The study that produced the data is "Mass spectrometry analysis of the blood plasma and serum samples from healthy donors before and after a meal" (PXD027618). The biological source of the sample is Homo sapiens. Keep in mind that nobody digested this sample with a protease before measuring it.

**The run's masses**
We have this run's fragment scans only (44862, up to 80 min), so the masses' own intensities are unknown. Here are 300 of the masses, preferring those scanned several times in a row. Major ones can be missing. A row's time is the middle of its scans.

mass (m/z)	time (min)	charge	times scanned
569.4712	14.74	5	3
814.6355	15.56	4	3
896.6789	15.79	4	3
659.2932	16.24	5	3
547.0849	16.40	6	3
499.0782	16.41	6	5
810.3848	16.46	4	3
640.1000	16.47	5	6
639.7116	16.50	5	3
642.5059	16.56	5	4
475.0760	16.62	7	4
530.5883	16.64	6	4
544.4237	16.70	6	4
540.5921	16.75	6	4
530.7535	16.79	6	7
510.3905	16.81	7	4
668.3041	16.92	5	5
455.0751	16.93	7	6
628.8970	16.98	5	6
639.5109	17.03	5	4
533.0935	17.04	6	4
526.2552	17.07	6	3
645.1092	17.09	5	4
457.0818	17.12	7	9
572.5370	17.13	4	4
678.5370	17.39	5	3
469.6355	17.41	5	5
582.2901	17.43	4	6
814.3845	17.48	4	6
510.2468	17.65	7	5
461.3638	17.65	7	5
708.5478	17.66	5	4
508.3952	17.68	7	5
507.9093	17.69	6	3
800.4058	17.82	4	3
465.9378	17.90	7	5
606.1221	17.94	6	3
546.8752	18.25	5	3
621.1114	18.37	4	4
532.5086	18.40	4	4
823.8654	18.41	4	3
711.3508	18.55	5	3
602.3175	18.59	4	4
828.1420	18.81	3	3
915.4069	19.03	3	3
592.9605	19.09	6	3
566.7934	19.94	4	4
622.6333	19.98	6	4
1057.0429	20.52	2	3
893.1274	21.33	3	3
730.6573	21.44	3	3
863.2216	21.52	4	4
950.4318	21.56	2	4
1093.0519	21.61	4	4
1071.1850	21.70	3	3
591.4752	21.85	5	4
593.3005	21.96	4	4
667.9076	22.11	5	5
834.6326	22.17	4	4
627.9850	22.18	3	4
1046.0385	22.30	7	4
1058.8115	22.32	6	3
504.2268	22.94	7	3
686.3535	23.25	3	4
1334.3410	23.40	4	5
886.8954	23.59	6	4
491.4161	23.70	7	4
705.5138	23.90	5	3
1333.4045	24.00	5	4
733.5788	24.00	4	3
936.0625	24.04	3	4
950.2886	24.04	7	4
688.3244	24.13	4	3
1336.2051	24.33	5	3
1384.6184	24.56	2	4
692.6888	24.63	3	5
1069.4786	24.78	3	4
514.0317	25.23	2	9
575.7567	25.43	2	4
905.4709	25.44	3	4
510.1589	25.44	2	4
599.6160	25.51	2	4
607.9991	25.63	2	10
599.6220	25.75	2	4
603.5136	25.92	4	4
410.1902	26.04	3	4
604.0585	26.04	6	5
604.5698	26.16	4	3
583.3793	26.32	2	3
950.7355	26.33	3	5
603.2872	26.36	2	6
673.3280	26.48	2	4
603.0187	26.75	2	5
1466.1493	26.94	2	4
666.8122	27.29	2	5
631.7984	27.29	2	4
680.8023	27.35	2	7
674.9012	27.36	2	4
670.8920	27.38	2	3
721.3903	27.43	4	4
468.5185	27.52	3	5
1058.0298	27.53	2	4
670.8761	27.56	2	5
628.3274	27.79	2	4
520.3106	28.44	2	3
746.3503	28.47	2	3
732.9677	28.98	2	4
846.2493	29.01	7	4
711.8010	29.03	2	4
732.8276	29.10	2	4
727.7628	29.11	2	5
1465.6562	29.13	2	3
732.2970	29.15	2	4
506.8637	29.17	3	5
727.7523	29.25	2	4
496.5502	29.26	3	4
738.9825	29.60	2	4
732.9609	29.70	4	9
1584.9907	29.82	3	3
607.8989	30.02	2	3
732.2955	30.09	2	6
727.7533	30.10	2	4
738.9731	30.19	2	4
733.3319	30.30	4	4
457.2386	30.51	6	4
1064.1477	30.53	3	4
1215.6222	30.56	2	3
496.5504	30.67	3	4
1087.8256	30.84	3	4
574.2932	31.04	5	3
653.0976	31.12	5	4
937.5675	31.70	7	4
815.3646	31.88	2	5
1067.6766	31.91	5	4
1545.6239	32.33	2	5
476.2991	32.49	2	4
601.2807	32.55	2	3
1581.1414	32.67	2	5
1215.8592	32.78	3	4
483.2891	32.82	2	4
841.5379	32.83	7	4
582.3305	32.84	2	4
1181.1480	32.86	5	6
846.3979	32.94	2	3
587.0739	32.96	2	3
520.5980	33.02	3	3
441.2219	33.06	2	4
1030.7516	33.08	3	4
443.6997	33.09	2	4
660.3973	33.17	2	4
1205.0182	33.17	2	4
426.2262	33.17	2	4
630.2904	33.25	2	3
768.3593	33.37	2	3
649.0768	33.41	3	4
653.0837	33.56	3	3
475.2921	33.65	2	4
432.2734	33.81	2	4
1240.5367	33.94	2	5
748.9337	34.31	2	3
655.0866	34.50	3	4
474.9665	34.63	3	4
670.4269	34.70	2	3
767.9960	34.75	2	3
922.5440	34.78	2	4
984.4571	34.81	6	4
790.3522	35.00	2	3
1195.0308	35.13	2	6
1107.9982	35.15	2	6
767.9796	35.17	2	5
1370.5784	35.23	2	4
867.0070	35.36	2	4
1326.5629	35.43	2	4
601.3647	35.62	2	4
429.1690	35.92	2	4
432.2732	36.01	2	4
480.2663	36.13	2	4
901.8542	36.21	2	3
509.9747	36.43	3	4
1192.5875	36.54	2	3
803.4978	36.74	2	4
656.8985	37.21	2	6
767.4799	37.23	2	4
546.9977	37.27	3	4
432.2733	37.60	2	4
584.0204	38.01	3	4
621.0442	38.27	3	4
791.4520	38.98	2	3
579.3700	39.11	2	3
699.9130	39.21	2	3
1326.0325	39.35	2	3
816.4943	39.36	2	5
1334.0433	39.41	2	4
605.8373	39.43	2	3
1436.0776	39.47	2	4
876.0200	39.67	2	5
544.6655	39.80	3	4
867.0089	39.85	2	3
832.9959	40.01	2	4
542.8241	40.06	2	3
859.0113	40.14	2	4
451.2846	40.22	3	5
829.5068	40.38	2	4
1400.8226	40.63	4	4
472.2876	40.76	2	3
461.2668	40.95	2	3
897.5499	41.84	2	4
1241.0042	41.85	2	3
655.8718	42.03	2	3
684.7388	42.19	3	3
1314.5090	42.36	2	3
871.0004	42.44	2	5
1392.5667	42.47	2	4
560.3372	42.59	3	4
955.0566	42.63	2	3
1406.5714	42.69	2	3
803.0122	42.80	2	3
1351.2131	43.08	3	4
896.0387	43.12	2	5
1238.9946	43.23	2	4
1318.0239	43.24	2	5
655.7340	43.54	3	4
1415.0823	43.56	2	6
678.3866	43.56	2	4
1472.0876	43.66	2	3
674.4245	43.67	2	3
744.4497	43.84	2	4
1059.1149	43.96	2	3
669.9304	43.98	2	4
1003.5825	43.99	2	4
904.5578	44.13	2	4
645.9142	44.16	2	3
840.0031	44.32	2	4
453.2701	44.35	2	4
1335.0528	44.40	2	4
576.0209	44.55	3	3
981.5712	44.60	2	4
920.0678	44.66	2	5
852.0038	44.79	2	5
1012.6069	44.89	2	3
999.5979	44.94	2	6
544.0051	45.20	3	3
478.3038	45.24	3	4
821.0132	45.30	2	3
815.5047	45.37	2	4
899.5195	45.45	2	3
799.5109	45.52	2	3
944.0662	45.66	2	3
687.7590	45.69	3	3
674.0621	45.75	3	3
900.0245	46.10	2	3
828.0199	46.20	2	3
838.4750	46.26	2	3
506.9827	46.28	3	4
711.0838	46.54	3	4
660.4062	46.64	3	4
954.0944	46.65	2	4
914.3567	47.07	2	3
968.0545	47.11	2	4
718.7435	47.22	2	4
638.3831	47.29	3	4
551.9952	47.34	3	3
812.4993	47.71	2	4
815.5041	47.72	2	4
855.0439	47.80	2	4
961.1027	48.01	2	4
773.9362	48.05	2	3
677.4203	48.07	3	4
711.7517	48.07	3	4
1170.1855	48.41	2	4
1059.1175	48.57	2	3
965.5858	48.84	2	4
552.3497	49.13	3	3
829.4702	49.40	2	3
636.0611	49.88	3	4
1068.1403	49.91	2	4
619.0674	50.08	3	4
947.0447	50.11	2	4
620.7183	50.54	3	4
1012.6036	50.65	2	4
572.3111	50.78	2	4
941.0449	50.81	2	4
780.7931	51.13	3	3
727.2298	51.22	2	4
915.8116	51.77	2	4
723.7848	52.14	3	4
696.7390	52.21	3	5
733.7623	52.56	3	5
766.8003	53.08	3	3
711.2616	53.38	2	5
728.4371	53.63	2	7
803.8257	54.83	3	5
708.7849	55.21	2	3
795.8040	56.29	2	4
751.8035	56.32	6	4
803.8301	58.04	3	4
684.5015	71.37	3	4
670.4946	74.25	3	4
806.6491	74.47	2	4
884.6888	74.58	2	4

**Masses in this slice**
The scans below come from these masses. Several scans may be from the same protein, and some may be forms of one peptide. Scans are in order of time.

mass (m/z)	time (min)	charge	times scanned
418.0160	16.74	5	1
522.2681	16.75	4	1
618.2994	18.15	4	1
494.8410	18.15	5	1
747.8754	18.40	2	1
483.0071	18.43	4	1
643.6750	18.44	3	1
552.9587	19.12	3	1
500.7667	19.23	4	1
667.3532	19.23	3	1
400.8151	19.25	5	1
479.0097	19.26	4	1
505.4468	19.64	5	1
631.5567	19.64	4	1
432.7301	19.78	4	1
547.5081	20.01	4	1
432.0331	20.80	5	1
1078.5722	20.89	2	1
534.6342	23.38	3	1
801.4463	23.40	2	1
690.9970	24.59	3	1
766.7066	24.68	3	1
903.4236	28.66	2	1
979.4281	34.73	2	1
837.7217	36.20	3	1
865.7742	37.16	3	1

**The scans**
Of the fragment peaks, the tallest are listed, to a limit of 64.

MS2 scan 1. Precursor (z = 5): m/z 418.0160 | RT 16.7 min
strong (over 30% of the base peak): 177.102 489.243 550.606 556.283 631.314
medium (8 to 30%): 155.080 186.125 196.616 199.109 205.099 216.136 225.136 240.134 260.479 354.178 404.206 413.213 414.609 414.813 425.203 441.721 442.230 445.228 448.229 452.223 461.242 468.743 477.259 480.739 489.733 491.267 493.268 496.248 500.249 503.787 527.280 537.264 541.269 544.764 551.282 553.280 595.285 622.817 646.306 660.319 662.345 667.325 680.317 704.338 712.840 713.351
Putative peptide: SKGFGGKYGVQKDRMDKNA
Certainty: 90%
Protein: Src substrate cortactin (CTTN, Q14247)
Fragment annotation: 199.109 [b2-NH3], 216.136 [b2], 404.206 [b8-H2O^2+], 413.213 [b8^2+], 414.609 [prec-NH3^5+], 414.813 [prec-NH3^5+ iso1], 425.203 [y7^2+], 441.721 [b9^2+], 480.739 [y8-NH3^2+], 489.243 [y8^2+], 491.267 [b10^2+], 544.764 [y9-NH3^2+], 553.280 [y9^2+], 556.283 [y15^3+], 622.817 [y11-NH3^2+], 631.314 [y11^2+], 704.338 [y12-NH3^2+], 712.840 [y12^2+]

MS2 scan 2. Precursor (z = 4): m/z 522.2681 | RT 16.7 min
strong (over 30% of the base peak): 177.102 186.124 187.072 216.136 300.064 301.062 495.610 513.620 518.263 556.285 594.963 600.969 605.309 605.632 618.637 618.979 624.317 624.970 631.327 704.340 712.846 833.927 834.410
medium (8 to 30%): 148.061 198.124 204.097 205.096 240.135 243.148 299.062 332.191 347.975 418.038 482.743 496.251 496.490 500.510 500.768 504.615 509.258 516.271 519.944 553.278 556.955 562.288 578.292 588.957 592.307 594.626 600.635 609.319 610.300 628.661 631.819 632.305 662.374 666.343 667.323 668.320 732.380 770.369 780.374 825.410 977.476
Same neutral mass as scan 1, at another charge and at about the same time. The peaks in common include that scan's b2, y9^2+, y11^2+, y12^2+ and y15^3+.
Putative peptide: SKGFGGKYGVQKDRMDKNA
Certainty: 99%
Protein: Src substrate cortactin (CTTN, Q14247)
Fragment annotation: 187.072 [y2-NH3], 198.124 [b2-H2O], 204.097 [y2], 216.136 [b2], 243.148 [int GGK], 332.191 [y3], 482.743 [b10-NH3^2+], 500.510 [y18^4+], 518.263 [y13^3+], 553.278 [y9^2+], 556.285 [y15^3+], 605.309 [y16^3+], 624.317 [y17^3+], 631.327 [y11^2+], 662.374 [b7], 666.343 [b18^3+], 704.340 [y12-NH3^2+], 712.846 [y12^2+], 825.410 [b8], 833.927 [y15^2+], 977.476 [y8]

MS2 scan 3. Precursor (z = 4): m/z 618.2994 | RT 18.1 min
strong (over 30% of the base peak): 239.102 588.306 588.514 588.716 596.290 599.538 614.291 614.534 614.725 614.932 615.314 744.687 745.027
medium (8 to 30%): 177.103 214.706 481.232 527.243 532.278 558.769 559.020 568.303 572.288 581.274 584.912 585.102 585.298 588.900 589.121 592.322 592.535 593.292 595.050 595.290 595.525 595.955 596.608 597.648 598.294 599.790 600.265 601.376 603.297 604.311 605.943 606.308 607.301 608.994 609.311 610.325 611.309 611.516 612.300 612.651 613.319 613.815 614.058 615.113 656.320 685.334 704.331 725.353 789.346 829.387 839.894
Putative peptide: [Gln->pyro-Glu]-QGKTEKHESQRDYSKGFGGKYG
Certainty: 90%
Protein: Src substrate cortactin (CTTN, Q14247)
Fragment annotation: 239.102 [y2], 481.232 [y5], 527.243 [b5], 581.274 [y11-NH3^2+], 595.955 [b15^3+], 596.290 [b15^3+ iso1], 605.943 [y16^3+], 685.334 [y7], 704.331 [b12^2+], 725.353 [y19^3+], 744.687 [b20^3+], 745.027 [b20^3+ iso1], 829.387 [b14^2+], 839.894 [y15^2+]

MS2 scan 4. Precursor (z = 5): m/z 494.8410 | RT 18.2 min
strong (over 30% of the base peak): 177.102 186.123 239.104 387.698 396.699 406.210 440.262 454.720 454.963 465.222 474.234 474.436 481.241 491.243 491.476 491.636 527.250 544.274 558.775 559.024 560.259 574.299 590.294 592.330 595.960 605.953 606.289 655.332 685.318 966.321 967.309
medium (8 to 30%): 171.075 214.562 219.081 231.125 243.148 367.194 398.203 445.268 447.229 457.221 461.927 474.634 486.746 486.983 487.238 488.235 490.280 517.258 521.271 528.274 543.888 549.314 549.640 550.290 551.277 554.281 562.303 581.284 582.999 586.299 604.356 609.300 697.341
Same neutral mass as scan 3, in a different charge state and at about the same time. Recurring here: that scan's b5, b15^3+, y2, y5, y7 and y16^3+.
Putative peptide: [Gln->pyro-Glu]-QGKTEKHESQRDYSKGFGGKYG
Certainty: 90%
Protein: Src substrate cortactin (CTTN, Q14247)
Fragment annotation: 239.104 [y2], 367.194 [y3], 387.698 [b7-H2O^2+], 396.699 [b7^2+], 398.203 [b4], 406.210 [y4-H2O], 481.241 [y5], 488.235 [y13^3+], 491.243 [prec-H2O^5+], 517.258 [y14^3+], 527.250 [b5], 560.259 [y15^3+], 595.960 [b15^3+], 605.953 [y16^3+], 606.289 [y16^3+ iso1], 655.332 [b6], 685.318 [y7]

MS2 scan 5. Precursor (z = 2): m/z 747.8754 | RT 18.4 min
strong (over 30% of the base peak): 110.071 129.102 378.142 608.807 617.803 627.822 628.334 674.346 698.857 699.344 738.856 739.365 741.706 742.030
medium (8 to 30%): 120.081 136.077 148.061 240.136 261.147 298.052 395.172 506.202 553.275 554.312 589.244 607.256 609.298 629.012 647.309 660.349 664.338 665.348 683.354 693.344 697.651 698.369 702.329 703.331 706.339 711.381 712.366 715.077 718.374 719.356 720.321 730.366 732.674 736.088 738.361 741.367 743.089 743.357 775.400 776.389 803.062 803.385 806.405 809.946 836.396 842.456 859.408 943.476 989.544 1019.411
Putative peptide: [Gln->pyro-Glu]-QEHQTLKEKELE
Certainty: 98%
Protein: Src substrate cortactin (CTTN, Q14247)
Fragment annotation: 110.071 [imm. H], 148.061 [y1], 261.147 [y2], 378.142 [b3], 506.202 [b4], 553.275 [b9^2+], 589.244 [b5-H2O], 607.256 [b5], 608.807 [b10-H2O^2+], 609.298 [b10-NH3^2+], 617.803 [b10^2+], 665.348 [b11-H2O^2+], 674.346 [b11^2+], 683.354 [y11-H2O^2+], 702.329 [b6-H2O], 720.321 [b6], 738.856 [prec-H2O^2+], 739.365 [prec-NH3^2+], 989.544 [y8]

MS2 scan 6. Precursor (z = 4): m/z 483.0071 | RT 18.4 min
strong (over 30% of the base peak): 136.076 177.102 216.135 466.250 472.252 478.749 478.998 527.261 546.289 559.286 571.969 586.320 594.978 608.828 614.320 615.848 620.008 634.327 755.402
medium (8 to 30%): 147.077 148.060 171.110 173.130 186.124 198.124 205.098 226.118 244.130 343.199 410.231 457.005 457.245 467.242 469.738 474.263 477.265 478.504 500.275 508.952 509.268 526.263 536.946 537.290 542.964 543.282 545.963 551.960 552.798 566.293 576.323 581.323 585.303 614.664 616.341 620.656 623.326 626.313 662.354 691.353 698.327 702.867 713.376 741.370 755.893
Putative peptide: SKGFGGKYGIDKDKVDKS
Certainty: 90%
Protein: Src substrate cortactin (CTTN, Q14247)
Fragment annotation: 136.076 [imm. Y], 198.124 [b2-H2O], 216.135 [b2], 343.199 [int DKV], 410.231 [y7^2+], 478.504 [prec-H2O^4+], 478.749 [prec-NH3^4+], 478.998 [prec-NH3^4+ iso1], 552.798 [y10^2+], 571.969 [y16^3+], 614.664 [y17^3+], 634.327 [y11^2+], 662.354 [b7], 691.353 [y6], 755.402 [y14^2+]

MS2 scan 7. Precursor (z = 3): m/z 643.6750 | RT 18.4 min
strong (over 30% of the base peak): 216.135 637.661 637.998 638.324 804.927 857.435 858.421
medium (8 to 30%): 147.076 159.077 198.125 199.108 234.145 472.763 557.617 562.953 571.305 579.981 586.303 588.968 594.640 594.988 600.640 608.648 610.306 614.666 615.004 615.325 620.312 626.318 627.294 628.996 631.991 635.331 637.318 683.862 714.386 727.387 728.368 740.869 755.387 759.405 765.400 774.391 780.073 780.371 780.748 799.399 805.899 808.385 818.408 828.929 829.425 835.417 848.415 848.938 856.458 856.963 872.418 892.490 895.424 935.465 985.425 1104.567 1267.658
The same neutral mass as scan 6, in a different charge state and at about the same time. Recurring here: scan 6's b2, y14^2+ and y17^3+.
Putative peptide: SKGFGGKYGIDKDKVDKS
Certainty: 90%
Protein: Src substrate cortactin (CTTN, Q14247)
Fragment annotation: 198.125 [b2-H2O], 199.108 [b2-NH3], 216.135 [b2], 234.145 [y2], 614.666 [y17^3+], 615.004 [y17^3+ iso1], 637.661 [prec-H2O^3+], 637.998 [prec-NH3^3+], 755.387 [y14^2+], 808.385 [b8-NH3], 828.929 [y15^2+], 829.425 [y15^2+ iso1], 848.938 [y16-NH3^2+], 857.435 [y16^2+], 1267.658 [y11]

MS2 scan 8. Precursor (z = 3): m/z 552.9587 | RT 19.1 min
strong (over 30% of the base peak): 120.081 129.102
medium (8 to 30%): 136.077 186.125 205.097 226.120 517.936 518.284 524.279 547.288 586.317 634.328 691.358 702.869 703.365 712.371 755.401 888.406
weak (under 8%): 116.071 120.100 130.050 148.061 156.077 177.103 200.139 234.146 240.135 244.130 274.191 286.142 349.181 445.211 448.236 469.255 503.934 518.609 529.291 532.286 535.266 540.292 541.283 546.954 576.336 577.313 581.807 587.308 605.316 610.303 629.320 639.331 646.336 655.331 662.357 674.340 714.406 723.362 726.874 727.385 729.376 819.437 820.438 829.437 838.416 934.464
Compared with scan 6, this peptide measures about 272.15 Da lighter. The peaks in common include scan 6's y6, y11^2+ and y14^2+.
Putative peptide: FGGKYGIDKDKVDKS
Certainty: 99%
Protein: Src substrate cortactin (CTTN, Q14247)
Fragment annotation: 120.081 [imm. F], 136.077 [imm. Y], 177.103 [a2], 205.097 [b2], 234.146 [y2], 286.142 [int GID], 448.236 [y4], 503.934 [y14^3+], 524.279 [y9^2+], 535.266 [b5-H2O], 546.954 [prec-H2O^3+], 547.288 [prec-NH3^3+], 576.336 [y5], 605.316 [b11^2+], 610.303 [b6], 634.328 [y11^2+], 646.336 [b12-NH3^2+], 674.340 [y6-NH3], 691.358 [y6], 703.365 [b13-H2O^2+], 712.371 [b13^2+], 755.401 [y14^2+], 838.416 [b8]

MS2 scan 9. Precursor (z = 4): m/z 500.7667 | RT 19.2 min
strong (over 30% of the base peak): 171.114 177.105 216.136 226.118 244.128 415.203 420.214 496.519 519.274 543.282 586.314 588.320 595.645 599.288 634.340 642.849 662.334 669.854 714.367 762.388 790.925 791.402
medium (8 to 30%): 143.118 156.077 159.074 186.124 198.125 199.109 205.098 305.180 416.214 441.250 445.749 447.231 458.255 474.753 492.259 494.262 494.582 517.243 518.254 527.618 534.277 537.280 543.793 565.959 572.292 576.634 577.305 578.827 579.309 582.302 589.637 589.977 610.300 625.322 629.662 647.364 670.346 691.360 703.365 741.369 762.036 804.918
Against scan 6, the neutral mass is about 71.04 Da heavier. Recurring here: scan 6's b2. Shifted by that mass, divided by the ion's charge: that scan's y6 to 762.388 (y7 here), y7^2+ to 445.749 (y8^2+ here), y10^2+ to 588.320 (y11^2+ here), y11^2+ to 669.854 (y12^2+ here), y16^3+ to 595.645 (y17^3+ here).
Putative peptide: SKGFGGKYGIDKDKVDKSA
Certainty: 99%
Protein: Src substrate cortactin (CTTN, Q14247)
Fragment annotation: 159.074 [y2-H2O], 198.125 [b2-H2O], 199.109 [b2-NH3], 216.136 [b2], 305.180 [y3], 420.214 [y4], 445.749 [y8^2+], 494.262 [y9-H2O^2+], 496.519 [prec-NH3^4+], 517.243 [b6-NH3], 519.274 [y5], 527.618 [b15^3+], 534.277 [b6], 565.959 [b16^3+], 576.634 [y16^3+], 579.309 [y11-H2O^2+], 588.320 [y11^2+], 595.645 [y17^3+], 647.364 [y6], 669.854 [y12^2+], 762.388 [y7], 790.925 [b15^2+]

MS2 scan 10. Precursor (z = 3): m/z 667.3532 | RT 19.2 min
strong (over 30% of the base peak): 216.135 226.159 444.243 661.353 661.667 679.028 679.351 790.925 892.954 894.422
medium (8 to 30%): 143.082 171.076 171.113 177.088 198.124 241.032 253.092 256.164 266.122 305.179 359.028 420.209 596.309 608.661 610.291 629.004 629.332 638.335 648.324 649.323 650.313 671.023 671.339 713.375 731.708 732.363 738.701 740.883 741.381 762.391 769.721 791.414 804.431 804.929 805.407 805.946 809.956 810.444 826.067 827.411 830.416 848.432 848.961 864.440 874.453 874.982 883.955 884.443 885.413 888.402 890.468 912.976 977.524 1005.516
Same neutral mass as scan 9, at another charge and at about the same time. The peaks in common include scan 9's b2, b15^2+, y3, y4 and y7.
Putative peptide: SKGFGGKYGIDKDKVDKSA
Certainty: 90%
Protein: Src substrate cortactin (CTTN, Q14247)
Fragment annotation: 177.088 [y2], 198.124 [b2-H2O], 216.135 [b2], 305.179 [y3], 420.209 [y4], 638.335 [y18^3+], 661.353 [prec-H2O^3+], 661.667 [prec-NH3^3+], 741.381 [b14^2+], 762.391 [y7], 790.925 [b15^2+], 848.432 [b16^2+], 864.440 [y16^2+], 883.955 [y17-H2O^2+], 884.443 [y17-NH3^2+], 892.954 [y17^2+], 977.524 [b10-H2O], 1005.516 [y9]

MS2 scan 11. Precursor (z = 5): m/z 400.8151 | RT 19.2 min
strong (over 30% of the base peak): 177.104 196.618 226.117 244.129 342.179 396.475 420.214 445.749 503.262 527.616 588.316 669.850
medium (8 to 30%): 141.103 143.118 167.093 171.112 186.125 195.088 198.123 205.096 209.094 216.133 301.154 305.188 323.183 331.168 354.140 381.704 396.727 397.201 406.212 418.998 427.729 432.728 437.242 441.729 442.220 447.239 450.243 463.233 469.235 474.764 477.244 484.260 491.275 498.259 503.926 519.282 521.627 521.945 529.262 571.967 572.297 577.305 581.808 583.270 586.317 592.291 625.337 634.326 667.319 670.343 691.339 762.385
The same neutral mass as scan 10, in a different charge state and at about the same time. Recurring here: that scan's b2, y3, y4 and y7.
Putative peptide: SKGFGGKYGIDKDKVDKSA
Certainty: 99%
Protein: Src substrate cortactin (CTTN, Q14247)
Fragment annotation: 198.123 [b2-H2O], 216.133 [b2], 305.188 [y3], 381.704 [y7^2+], 420.214 [y4], 432.728 [b9-H2O^2+], 437.242 [y8-NH3^2+], 441.729 [b9^2+], 445.749 [y8^2+], 477.244 [b5], 498.259 [b10^2+], 503.262 [y9^2+], 519.282 [y5], 527.616 [b15^3+], 588.316 [y11^2+], 669.850 [y12^2+], 762.385 [y7]

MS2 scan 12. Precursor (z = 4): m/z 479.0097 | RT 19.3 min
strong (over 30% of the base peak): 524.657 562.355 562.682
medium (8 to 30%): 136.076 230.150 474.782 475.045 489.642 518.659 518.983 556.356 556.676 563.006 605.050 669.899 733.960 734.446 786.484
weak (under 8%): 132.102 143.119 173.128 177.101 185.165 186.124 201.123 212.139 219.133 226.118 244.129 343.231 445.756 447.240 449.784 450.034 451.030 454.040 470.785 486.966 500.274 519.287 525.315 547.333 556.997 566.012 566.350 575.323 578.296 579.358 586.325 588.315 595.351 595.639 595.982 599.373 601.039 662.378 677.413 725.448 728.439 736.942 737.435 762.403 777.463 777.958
Against scan 9, this peptide measures about 87.03 Da lighter. Recurring here: scan 9's y5, y7, y8^2+, y11^2+ and y17^3+. Shifted by that mass: that scan's b6 to 447.240 (b5 here).
Putative peptide: KGFGGKYGIDKDKVDKSA
Certainty: 90%
Protein: Src substrate cortactin (CTTN, Q14247)
Fragment annotation: 136.076 [imm. Y], 186.124 [b2], 445.756 [y8^2+], 447.240 [b5], 519.287 [y5], 547.333 [a6], 575.323 [b6], 588.315 [y11^2+], 595.639 [y17^3+], 762.403 [y7]

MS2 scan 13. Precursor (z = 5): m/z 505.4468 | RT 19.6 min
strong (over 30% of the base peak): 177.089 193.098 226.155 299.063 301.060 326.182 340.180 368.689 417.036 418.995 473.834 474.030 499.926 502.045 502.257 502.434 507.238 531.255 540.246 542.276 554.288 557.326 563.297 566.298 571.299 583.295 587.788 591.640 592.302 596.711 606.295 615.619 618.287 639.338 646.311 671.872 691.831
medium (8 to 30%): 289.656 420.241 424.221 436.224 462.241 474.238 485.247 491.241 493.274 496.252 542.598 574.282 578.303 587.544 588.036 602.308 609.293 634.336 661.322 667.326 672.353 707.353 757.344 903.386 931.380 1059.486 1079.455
Putative peptide: TGPKASHGYGGKFGVEQDRMDKSA
Certainty: 90%
Protein: Src substrate cortactin (CTTN, Q14247)
Fragment annotation: 177.089 [y2], 340.180 [b7^2+], 368.689 [b8^2+], 473.834 [y22^5+], 502.045 [prec-NH3^5+], 507.238 [b11^2+], 540.246 [y9^2+], 571.299 [b12^2+], 578.303 [int PKASHG], 606.295 [b18^3+], 609.293 [y11-H2O^2+], 615.619 [y17^3+], 618.287 [y11^2+], 661.322 [y18^3+], 691.831 [y12^2+], 707.353 [y6]

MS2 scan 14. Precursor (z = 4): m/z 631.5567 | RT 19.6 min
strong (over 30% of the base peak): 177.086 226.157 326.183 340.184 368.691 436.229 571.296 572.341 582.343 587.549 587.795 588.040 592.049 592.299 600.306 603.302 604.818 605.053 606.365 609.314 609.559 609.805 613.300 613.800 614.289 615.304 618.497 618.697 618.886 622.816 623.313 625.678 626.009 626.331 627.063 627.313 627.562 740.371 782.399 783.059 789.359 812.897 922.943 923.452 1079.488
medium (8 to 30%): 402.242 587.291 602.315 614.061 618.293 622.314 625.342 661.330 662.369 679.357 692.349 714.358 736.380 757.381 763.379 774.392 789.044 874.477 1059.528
Same neutral mass as scan 13, at another charge and at about the same time. Shared peaks include that scan's b7^2+, b8^2+, b12^2+, y2 and y11^2+.
Putative peptide: TGPKASHGYGGKFGVEQDRMDKSA
Certainty: 90%
Protein: Src substrate cortactin (CTTN, Q14247)
Fragment annotation: 177.086 [y2], 340.184 [b7^2+], 368.691 [b8^2+], 571.296 [b12^2+], 618.293 [y11^2+], 627.063 [prec-H2O^4+], 627.313 [prec-NH3^4+], 627.562 [prec-NH3^4+ iso1], 679.357 [b7], 714.358 [b15-NH3^2+], 736.380 [b8], 783.059 [b22^3+], 812.897 [y15^2+], 922.943 [y17^2+], 923.452 [y17^2+ iso1], 1079.488 [y9]

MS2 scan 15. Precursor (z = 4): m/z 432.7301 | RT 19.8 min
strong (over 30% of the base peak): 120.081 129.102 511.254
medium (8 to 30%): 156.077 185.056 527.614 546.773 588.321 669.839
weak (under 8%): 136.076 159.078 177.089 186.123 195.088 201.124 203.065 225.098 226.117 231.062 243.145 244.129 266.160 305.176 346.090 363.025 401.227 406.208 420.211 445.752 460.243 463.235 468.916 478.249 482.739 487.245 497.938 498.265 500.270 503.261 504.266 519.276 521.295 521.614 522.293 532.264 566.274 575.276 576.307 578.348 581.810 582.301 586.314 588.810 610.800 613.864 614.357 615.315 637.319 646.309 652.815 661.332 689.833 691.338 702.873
Compared with scan 8, the neutral mass is about 71.04 Da heavier. Moved by the same mass, divided by the ion's charge: that scan's y4 to 519.276 (y5 here), y11^2+ to 669.839 (y12^2+ here), y14^3+ to 527.614 (y15^3+ here).
Putative peptide: FGGKYGIDKDKVDKSA
Certainty: 99%
Protein: Src substrate cortactin (CTTN, Q14247)
Fragment annotation: 120.081 [imm. F], 136.076 [imm. Y], 159.078 [y2-H2O], 177.089 [y2], 243.145 [int GGK], 406.208 [int GGKY], 420.211 [y4], 445.752 [y8^2+], 503.261 [y9^2+], 519.276 [y5], 527.614 [y15^3+], 532.264 [b10-H2O^2+], 588.321 [y11^2+], 661.332 [y12-NH3^2+], 669.839 [y12^2+]

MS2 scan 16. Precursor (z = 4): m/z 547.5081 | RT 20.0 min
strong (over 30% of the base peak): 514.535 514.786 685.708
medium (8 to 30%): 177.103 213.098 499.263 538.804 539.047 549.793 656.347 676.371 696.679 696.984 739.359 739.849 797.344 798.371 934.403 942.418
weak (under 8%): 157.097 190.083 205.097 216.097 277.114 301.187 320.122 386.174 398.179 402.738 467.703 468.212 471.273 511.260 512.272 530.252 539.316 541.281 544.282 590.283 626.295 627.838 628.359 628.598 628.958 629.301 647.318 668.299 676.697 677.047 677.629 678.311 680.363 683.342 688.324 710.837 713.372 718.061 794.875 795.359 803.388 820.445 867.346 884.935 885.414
Putative peptide: VGFDYQGKTEKHESQRDY
Certainty: 90%
Protein: Src substrate cortactin (CTTN, Q14247)
Fragment annotation: 157.097 [b2], 467.703 [y7^2+], 590.283 [y14^3+], 668.299 [y5], 710.837 [y11^2+], 739.359 [y12^2+], 794.875 [b14-H2O^2+], 795.359 [b14-NH3^2+], 797.344 [y6], 803.388 [y13^2+], 934.403 [y7], 942.418 [y15^2+]
Looks chimeric with: DRNLPSDSQDLGQHG/3 at m/z 546.92, with 213.098 [y2], 398.179 [y4], 499.263 [b4], 511.260 [y5], 626.295 [y6], 798.371 [b7], 885.414 [b8]

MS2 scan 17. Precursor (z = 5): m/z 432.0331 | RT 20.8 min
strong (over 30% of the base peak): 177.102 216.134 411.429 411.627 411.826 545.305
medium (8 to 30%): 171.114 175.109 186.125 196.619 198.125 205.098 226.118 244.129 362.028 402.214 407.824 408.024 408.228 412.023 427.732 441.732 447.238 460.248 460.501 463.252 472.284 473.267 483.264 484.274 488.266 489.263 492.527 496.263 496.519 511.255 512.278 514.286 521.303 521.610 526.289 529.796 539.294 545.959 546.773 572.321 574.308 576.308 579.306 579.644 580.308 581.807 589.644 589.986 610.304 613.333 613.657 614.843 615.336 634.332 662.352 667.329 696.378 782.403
Relative to scan 11, the neutral mass is about 156.09 Da heavier. Shared peaks include that scan's b2 and b9^2+. Moved by the same mass: that scan's y4 to 576.308 (y6 here).
Putative peptide: SKGFGGKYGIDKDKVDKSAVG
Certainty: 90%
Protein: Src substrate cortactin (CTTN, Q14247)
Fragment annotation: 175.109 [y2], 198.125 [b2-H2O], 216.134 [b2], 402.214 [b4-H2O], 441.732 [b9^2+], 489.263 [b10-H2O^2+], 546.773 [b11-H2O^2+], 576.308 [y6], 579.644 [y17^3+], 662.352 [b7], 782.403 [b15-NH3^2+]

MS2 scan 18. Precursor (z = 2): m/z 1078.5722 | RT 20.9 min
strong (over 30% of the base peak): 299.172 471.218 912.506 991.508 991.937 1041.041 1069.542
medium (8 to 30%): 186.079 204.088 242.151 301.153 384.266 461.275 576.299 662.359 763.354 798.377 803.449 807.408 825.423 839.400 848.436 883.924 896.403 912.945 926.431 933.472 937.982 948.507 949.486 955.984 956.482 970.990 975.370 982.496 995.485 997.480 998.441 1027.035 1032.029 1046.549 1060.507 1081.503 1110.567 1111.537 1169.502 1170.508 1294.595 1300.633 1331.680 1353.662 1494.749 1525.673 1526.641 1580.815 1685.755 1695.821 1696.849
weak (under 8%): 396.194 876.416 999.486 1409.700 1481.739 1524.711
Compared with scan 10, this peptide measures about 156.09 Da heavier. Recurring here: that scan's b16^2+. Shifted by that mass, divided by the ion's charge: that scan's y3 to 461.275 (y5 here), y4 to 576.299 (y6 here), y17^2+ to 970.990 (y19^2+ here).
Putative peptide: SKGFGGKYGIDKDKVDKSAVG
Certainty: 99%
Protein: Src substrate cortactin (CTTN, Q14247)
Fragment annotation: 461.275 [y5], 576.299 [y6], 662.359 [b7], 803.449 [y8], 807.408 [b8-H2O], 825.423 [b8], 848.436 [b16^2+], 933.472 [y18-H2O^2+], 955.984 [b18^2+], 956.482 [b18^2+ iso1], 970.990 [y19^2+], 982.496 [b19-H2O^2+], 991.508 [b19^2+], 1032.029 [b20-H2O^2+], 1041.041 [b20^2+], 1069.542 [prec-H2O^2+], 1110.567 [b11], 1331.680 [y13], 1353.662 [b13], 1481.739 [b14], 1494.749 [y14], 1580.815 [b15], 1695.821 [b16]

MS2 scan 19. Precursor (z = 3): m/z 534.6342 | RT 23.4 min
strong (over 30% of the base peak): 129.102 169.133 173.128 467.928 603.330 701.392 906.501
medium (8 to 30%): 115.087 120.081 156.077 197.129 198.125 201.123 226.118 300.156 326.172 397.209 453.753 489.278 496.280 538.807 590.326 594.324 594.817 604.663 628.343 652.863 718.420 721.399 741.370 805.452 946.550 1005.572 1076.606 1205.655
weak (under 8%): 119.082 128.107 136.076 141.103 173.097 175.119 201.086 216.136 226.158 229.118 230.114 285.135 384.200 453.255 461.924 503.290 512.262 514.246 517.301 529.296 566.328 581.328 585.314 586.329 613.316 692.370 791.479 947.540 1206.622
Putative peptide: TVPVEAVTSKTSNIR
Certainty: 99%
Protein: Src substrate cortactin (CTTN, Q14247)
Fragment annotation: 169.133 [int VP-CO], 173.128 [a2], 175.119 [y1], 197.129 [int VP], 198.125 [int SK-H2O], 201.086 [int EA], 201.123 [b2], 216.136 [int SK], 229.118 [int VE], 300.156 [int VEA], 326.172 [int PVE], 397.209 [int PVEA], 453.753 [y8^2+], 467.928 [y13^3+], 489.278 [y4], 496.280 [int PVEAV], 503.290 [y9^2+], 538.807 [y10^2+], 590.326 [y5], 594.324 [y11-H2O^2+], 594.817 [y11-NH3^2+], 603.330 [y11^2+], 652.863 [y12^2+], 701.392 [y13^2+], 718.420 [y6], 805.452 [y7], 906.501 [y8], 1005.572 [y9], 1076.606 [y10], 1205.655 [y11]

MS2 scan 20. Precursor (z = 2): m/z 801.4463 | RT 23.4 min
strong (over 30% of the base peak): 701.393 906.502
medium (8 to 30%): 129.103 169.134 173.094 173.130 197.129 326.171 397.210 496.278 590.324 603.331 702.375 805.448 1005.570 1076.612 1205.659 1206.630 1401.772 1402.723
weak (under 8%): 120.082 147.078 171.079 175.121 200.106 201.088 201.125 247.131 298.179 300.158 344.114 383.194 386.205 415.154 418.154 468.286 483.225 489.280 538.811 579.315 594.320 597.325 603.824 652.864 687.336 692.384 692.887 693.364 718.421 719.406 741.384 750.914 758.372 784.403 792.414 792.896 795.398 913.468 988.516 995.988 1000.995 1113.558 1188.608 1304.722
Same neutral mass as scan 19, in a different charge state and at about the same time. Shared peaks include scan 19's y8, y9, y10, y10^2+, y11, y11^2+, y12^2+ and y13^2+.
Putative peptide: TVPVEAVTSKTSNIR
Certainty: 99%
Protein: Src substrate cortactin (CTTN, Q14247)
Fragment annotation: 169.134 [int VP-CO], 173.094 [int EA-CO], 173.130 [a2], 175.121 [y1], 197.129 [int VP], 201.088 [int EA], 201.125 [b2], 298.179 [b3], 300.158 [int VEA], 326.171 [int PVE], 397.210 [int PVEA], 489.280 [y4], 496.278 [int PVEAV], 538.811 [y10^2+], 579.315 [b6-H2O], 590.324 [y5], 594.320 [y11-H2O^2+], 597.325 [b6], 603.331 [y11^2+], 652.864 [y12^2+], 692.384 [y13-H2O^2+], 692.887 [y13-NH3^2+], 701.393 [y13^2+], 718.421 [y6], 750.914 [y14^2+], 805.448 [y7], 906.502 [y8], 1005.570 [y9], 1076.612 [y10], 1188.608 [y11-NH3], 1205.659 [y11], 1304.722 [y12], 1401.772 [y13]

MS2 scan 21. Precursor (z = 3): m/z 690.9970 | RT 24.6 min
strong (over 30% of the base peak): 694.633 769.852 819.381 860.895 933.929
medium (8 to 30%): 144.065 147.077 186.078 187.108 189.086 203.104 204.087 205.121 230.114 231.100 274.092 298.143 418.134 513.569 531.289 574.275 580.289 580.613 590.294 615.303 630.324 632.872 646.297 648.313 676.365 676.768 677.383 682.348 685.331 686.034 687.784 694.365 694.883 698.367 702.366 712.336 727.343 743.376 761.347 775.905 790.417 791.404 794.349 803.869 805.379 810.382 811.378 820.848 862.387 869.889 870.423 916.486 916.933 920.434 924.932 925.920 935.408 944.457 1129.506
Putative peptide: KDRMDKNASTFEDVTQVS
Certainty: 90%
Protein: Src substrate cortactin (CTTN, Q14247)
Fragment annotation: 187.108 [y2-H2O], 205.121 [y2], 574.275 [b10^2+], 646.297 [b5], 648.313 [y6], 685.331 [prec-NH3^3+], 712.336 [b12^2+], 761.347 [b13-NH3^2+], 769.852 [b13^2+], 810.382 [b14-H2O^2+], 819.381 [b14^2+], 860.895 [b15-H2O^2+], 870.423 [b7-H2O], 924.932 [b16-H2O^2+], 933.929 [b16^2+]

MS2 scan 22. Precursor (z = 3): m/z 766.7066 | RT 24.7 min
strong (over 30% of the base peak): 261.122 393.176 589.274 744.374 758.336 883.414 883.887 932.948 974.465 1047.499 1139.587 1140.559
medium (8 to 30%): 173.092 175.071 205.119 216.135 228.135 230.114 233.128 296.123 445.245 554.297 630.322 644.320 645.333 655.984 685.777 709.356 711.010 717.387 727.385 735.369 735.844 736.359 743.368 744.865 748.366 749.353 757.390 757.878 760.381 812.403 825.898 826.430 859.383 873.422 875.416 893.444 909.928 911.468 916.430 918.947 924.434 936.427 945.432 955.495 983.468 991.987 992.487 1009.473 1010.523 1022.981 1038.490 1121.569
Relative to scan 21, this peptide measures about 227.13 Da heavier. Shared peaks include that scan's y2. Shifted by that mass, divided by the ion's charge: that scan's b5 to 873.422 (b7 here), b12^2+ to 825.898 (b14^2+ here), b13^2+ to 883.414 (b15^2+ here), b14^2+ to 932.948 (b16^2+ here), b16^2+ to 1047.499 (b18^2+ here).
Putative peptide: VQKDRMDKNASTFEDVTQVS
Certainty: 90%
Protein: Src substrate cortactin (CTTN, Q14247)
Fragment annotation: 205.119 [y2], 228.135 [b2], 825.898 [b14^2+], 873.422 [b7], 883.414 [b15^2+], 924.434 [y8], 932.948 [b16^2+], 974.465 [b17-H2O^2+], 983.468 [b17^2+], 1038.490 [b18-H2O^2+], 1047.499 [b18^2+]

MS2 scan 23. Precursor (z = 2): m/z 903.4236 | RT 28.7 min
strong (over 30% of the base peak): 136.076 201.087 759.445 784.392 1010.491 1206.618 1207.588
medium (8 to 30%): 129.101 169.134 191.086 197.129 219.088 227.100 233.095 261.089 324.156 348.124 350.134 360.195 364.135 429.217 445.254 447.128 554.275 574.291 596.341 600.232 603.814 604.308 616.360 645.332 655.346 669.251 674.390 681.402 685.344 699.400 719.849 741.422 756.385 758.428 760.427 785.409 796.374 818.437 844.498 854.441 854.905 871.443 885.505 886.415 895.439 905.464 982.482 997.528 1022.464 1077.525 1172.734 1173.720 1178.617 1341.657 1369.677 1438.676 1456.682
Putative peptide: RGPVSGTEPEPVYSMEA
Certainty: 90%
Protein: Src substrate cortactin (CTTN, Q14247)
Fragment annotation: 136.076 [imm. Y], 201.087 [y2-H2O], 324.156 [int PEP], 348.124 [int SME], 350.134 [y3], 360.195 [int PVY], 554.275 [b11^2+], 600.232 [y5], 603.814 [b12^2+], 655.346 [b7], 685.344 [b13^2+], 719.849 [b14-H2O^2+], 784.392 [b8], 1010.491 [b10], 1022.464 [y9], 1178.617 [a12], 1206.618 [b12], 1369.677 [b13], 1438.676 [b14-H2O], 1456.682 [b14]

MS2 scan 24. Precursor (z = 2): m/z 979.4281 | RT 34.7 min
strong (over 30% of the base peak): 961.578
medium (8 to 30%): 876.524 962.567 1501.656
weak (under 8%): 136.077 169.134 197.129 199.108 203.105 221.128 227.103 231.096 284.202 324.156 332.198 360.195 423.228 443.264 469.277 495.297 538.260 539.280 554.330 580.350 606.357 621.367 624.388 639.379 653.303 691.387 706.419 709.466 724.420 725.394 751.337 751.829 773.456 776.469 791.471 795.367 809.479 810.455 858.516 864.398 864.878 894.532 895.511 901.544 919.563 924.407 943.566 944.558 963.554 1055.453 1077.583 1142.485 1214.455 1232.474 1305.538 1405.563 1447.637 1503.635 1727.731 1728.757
Putative peptide: TEPEPVYSMEAADYREA
Certainty: 99%
Protein: Src substrate cortactin (CTTN, Q14247)
Fragment annotation: 136.077 [imm. Y], 203.105 [a2], 231.096 [b2], 538.260 [y4], 653.303 [b6], 751.337 [y13^2+], 795.367 [y7], 864.398 [y15^2+], 924.407 [y8], 1055.453 [y9], 1142.485 [y10], 1305.538 [y11], 1501.656 [y13], 1727.731 [y15]

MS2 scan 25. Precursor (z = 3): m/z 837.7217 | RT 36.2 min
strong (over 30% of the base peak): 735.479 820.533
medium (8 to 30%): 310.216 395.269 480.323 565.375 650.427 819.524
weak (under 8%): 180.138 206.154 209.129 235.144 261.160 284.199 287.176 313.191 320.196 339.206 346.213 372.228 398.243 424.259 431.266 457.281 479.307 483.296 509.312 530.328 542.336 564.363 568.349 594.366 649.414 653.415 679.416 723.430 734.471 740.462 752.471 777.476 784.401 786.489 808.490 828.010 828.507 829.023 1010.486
Putative peptide: RGPVSGTEPEPVYSMEAADYREA
Certainty: 60%
Next best: another sequence or form (40%)
Protein: Src substrate cortactin (CTTN, Q14247), if the peptide is right
Fragment annotation: 784.401 [b8], 1010.486 [b10]

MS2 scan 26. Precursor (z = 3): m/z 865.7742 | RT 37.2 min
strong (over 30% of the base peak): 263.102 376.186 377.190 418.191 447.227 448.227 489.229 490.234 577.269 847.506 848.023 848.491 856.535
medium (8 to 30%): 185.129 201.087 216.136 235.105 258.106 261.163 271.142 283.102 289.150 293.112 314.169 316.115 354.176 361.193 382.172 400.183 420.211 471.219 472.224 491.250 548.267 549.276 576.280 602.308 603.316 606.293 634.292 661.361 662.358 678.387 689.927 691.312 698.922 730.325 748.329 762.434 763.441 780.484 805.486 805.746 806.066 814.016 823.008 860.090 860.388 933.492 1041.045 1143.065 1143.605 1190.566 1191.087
Putative peptide: SKGFGGKYGIDKDKVDKSAVGFEY
Certainty: 60%
Next best: another sequence or form (40%)
Protein: Src substrate cortactin (CTTN, Q14247), if the peptide is right
Fragment annotation: 216.136 [b2], 293.112 [y2-H2O], 662.358 [b7], 860.090 [prec-NH3^3+], 1041.045 [b20^2+]

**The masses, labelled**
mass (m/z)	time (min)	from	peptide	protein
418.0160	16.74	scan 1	SKGFGGKYGVQKDRMDKNA	CTTN
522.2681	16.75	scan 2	SKGFGGKYGVQKDRMDKNA	CTTN
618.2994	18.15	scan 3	[Gln->pyro-Glu]-QGKTEKHESQRDYSKGFGGKYG	CTTN
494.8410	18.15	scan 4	[Gln->pyro-Glu]-QGKTEKHESQRDYSKGFGGKYG	CTTN
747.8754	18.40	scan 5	[Gln->pyro-Glu]-QEHQTLKEKELE	CTTN
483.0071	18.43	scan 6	SKGFGGKYGIDKDKVDKS	CTTN
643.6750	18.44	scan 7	SKGFGGKYGIDKDKVDKS	CTTN
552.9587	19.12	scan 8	FGGKYGIDKDKVDKS	CTTN
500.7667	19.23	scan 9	SKGFGGKYGIDKDKVDKSA	CTTN
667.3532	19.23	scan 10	SKGFGGKYGIDKDKVDKSA	CTTN
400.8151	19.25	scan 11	SKGFGGKYGIDKDKVDKSA	CTTN
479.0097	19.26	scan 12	KGFGGKYGIDKDKVDKSA	CTTN
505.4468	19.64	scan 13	TGPKASHGYGGKFGVEQDRMDKSA	CTTN
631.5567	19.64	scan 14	TGPKASHGYGGKFGVEQDRMDKSA	CTTN
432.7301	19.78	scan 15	FGGKYGIDKDKVDKSA	CTTN
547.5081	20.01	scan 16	VGFDYQGKTEKHESQRDY	CTTN
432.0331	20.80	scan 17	SKGFGGKYGIDKDKVDKSAVG	CTTN
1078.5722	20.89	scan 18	SKGFGGKYGIDKDKVDKSAVG	CTTN
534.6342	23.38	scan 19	TVPVEAVTSKTSNIR	CTTN
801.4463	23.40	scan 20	TVPVEAVTSKTSNIR	CTTN
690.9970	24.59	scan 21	KDRMDKNASTFEDVTQVS	CTTN
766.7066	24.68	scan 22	VQKDRMDKNASTFEDVTQVS	CTTN
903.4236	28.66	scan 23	RGPVSGTEPEPVYSMEA	CTTN
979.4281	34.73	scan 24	TEPEPVYSMEAADYREA	CTTN
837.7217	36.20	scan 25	RGPVSGTEPEPVYSMEAADYREA (uncertain)	CTTN, if the peptide is right
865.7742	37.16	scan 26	SKGFGGKYGIDKDKVDKSAVGFEY (uncertain)	CTTN, if the peptide is right

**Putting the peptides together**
- Scans 1, 2, 3, 4, 5, 6, 7, 8, 9, 10, 11, 12, 13, 14, 15, 16, 17, 18, 19, 20, 21, 22, 23 and 24: 16 peptides of Src substrate cortactin (CTTN, Q14247). These scans cover residues 64-99, 174-212, 303-331, 337-351 and 434-456 of its 550 residues. Scans 25 and 26 may belong here too.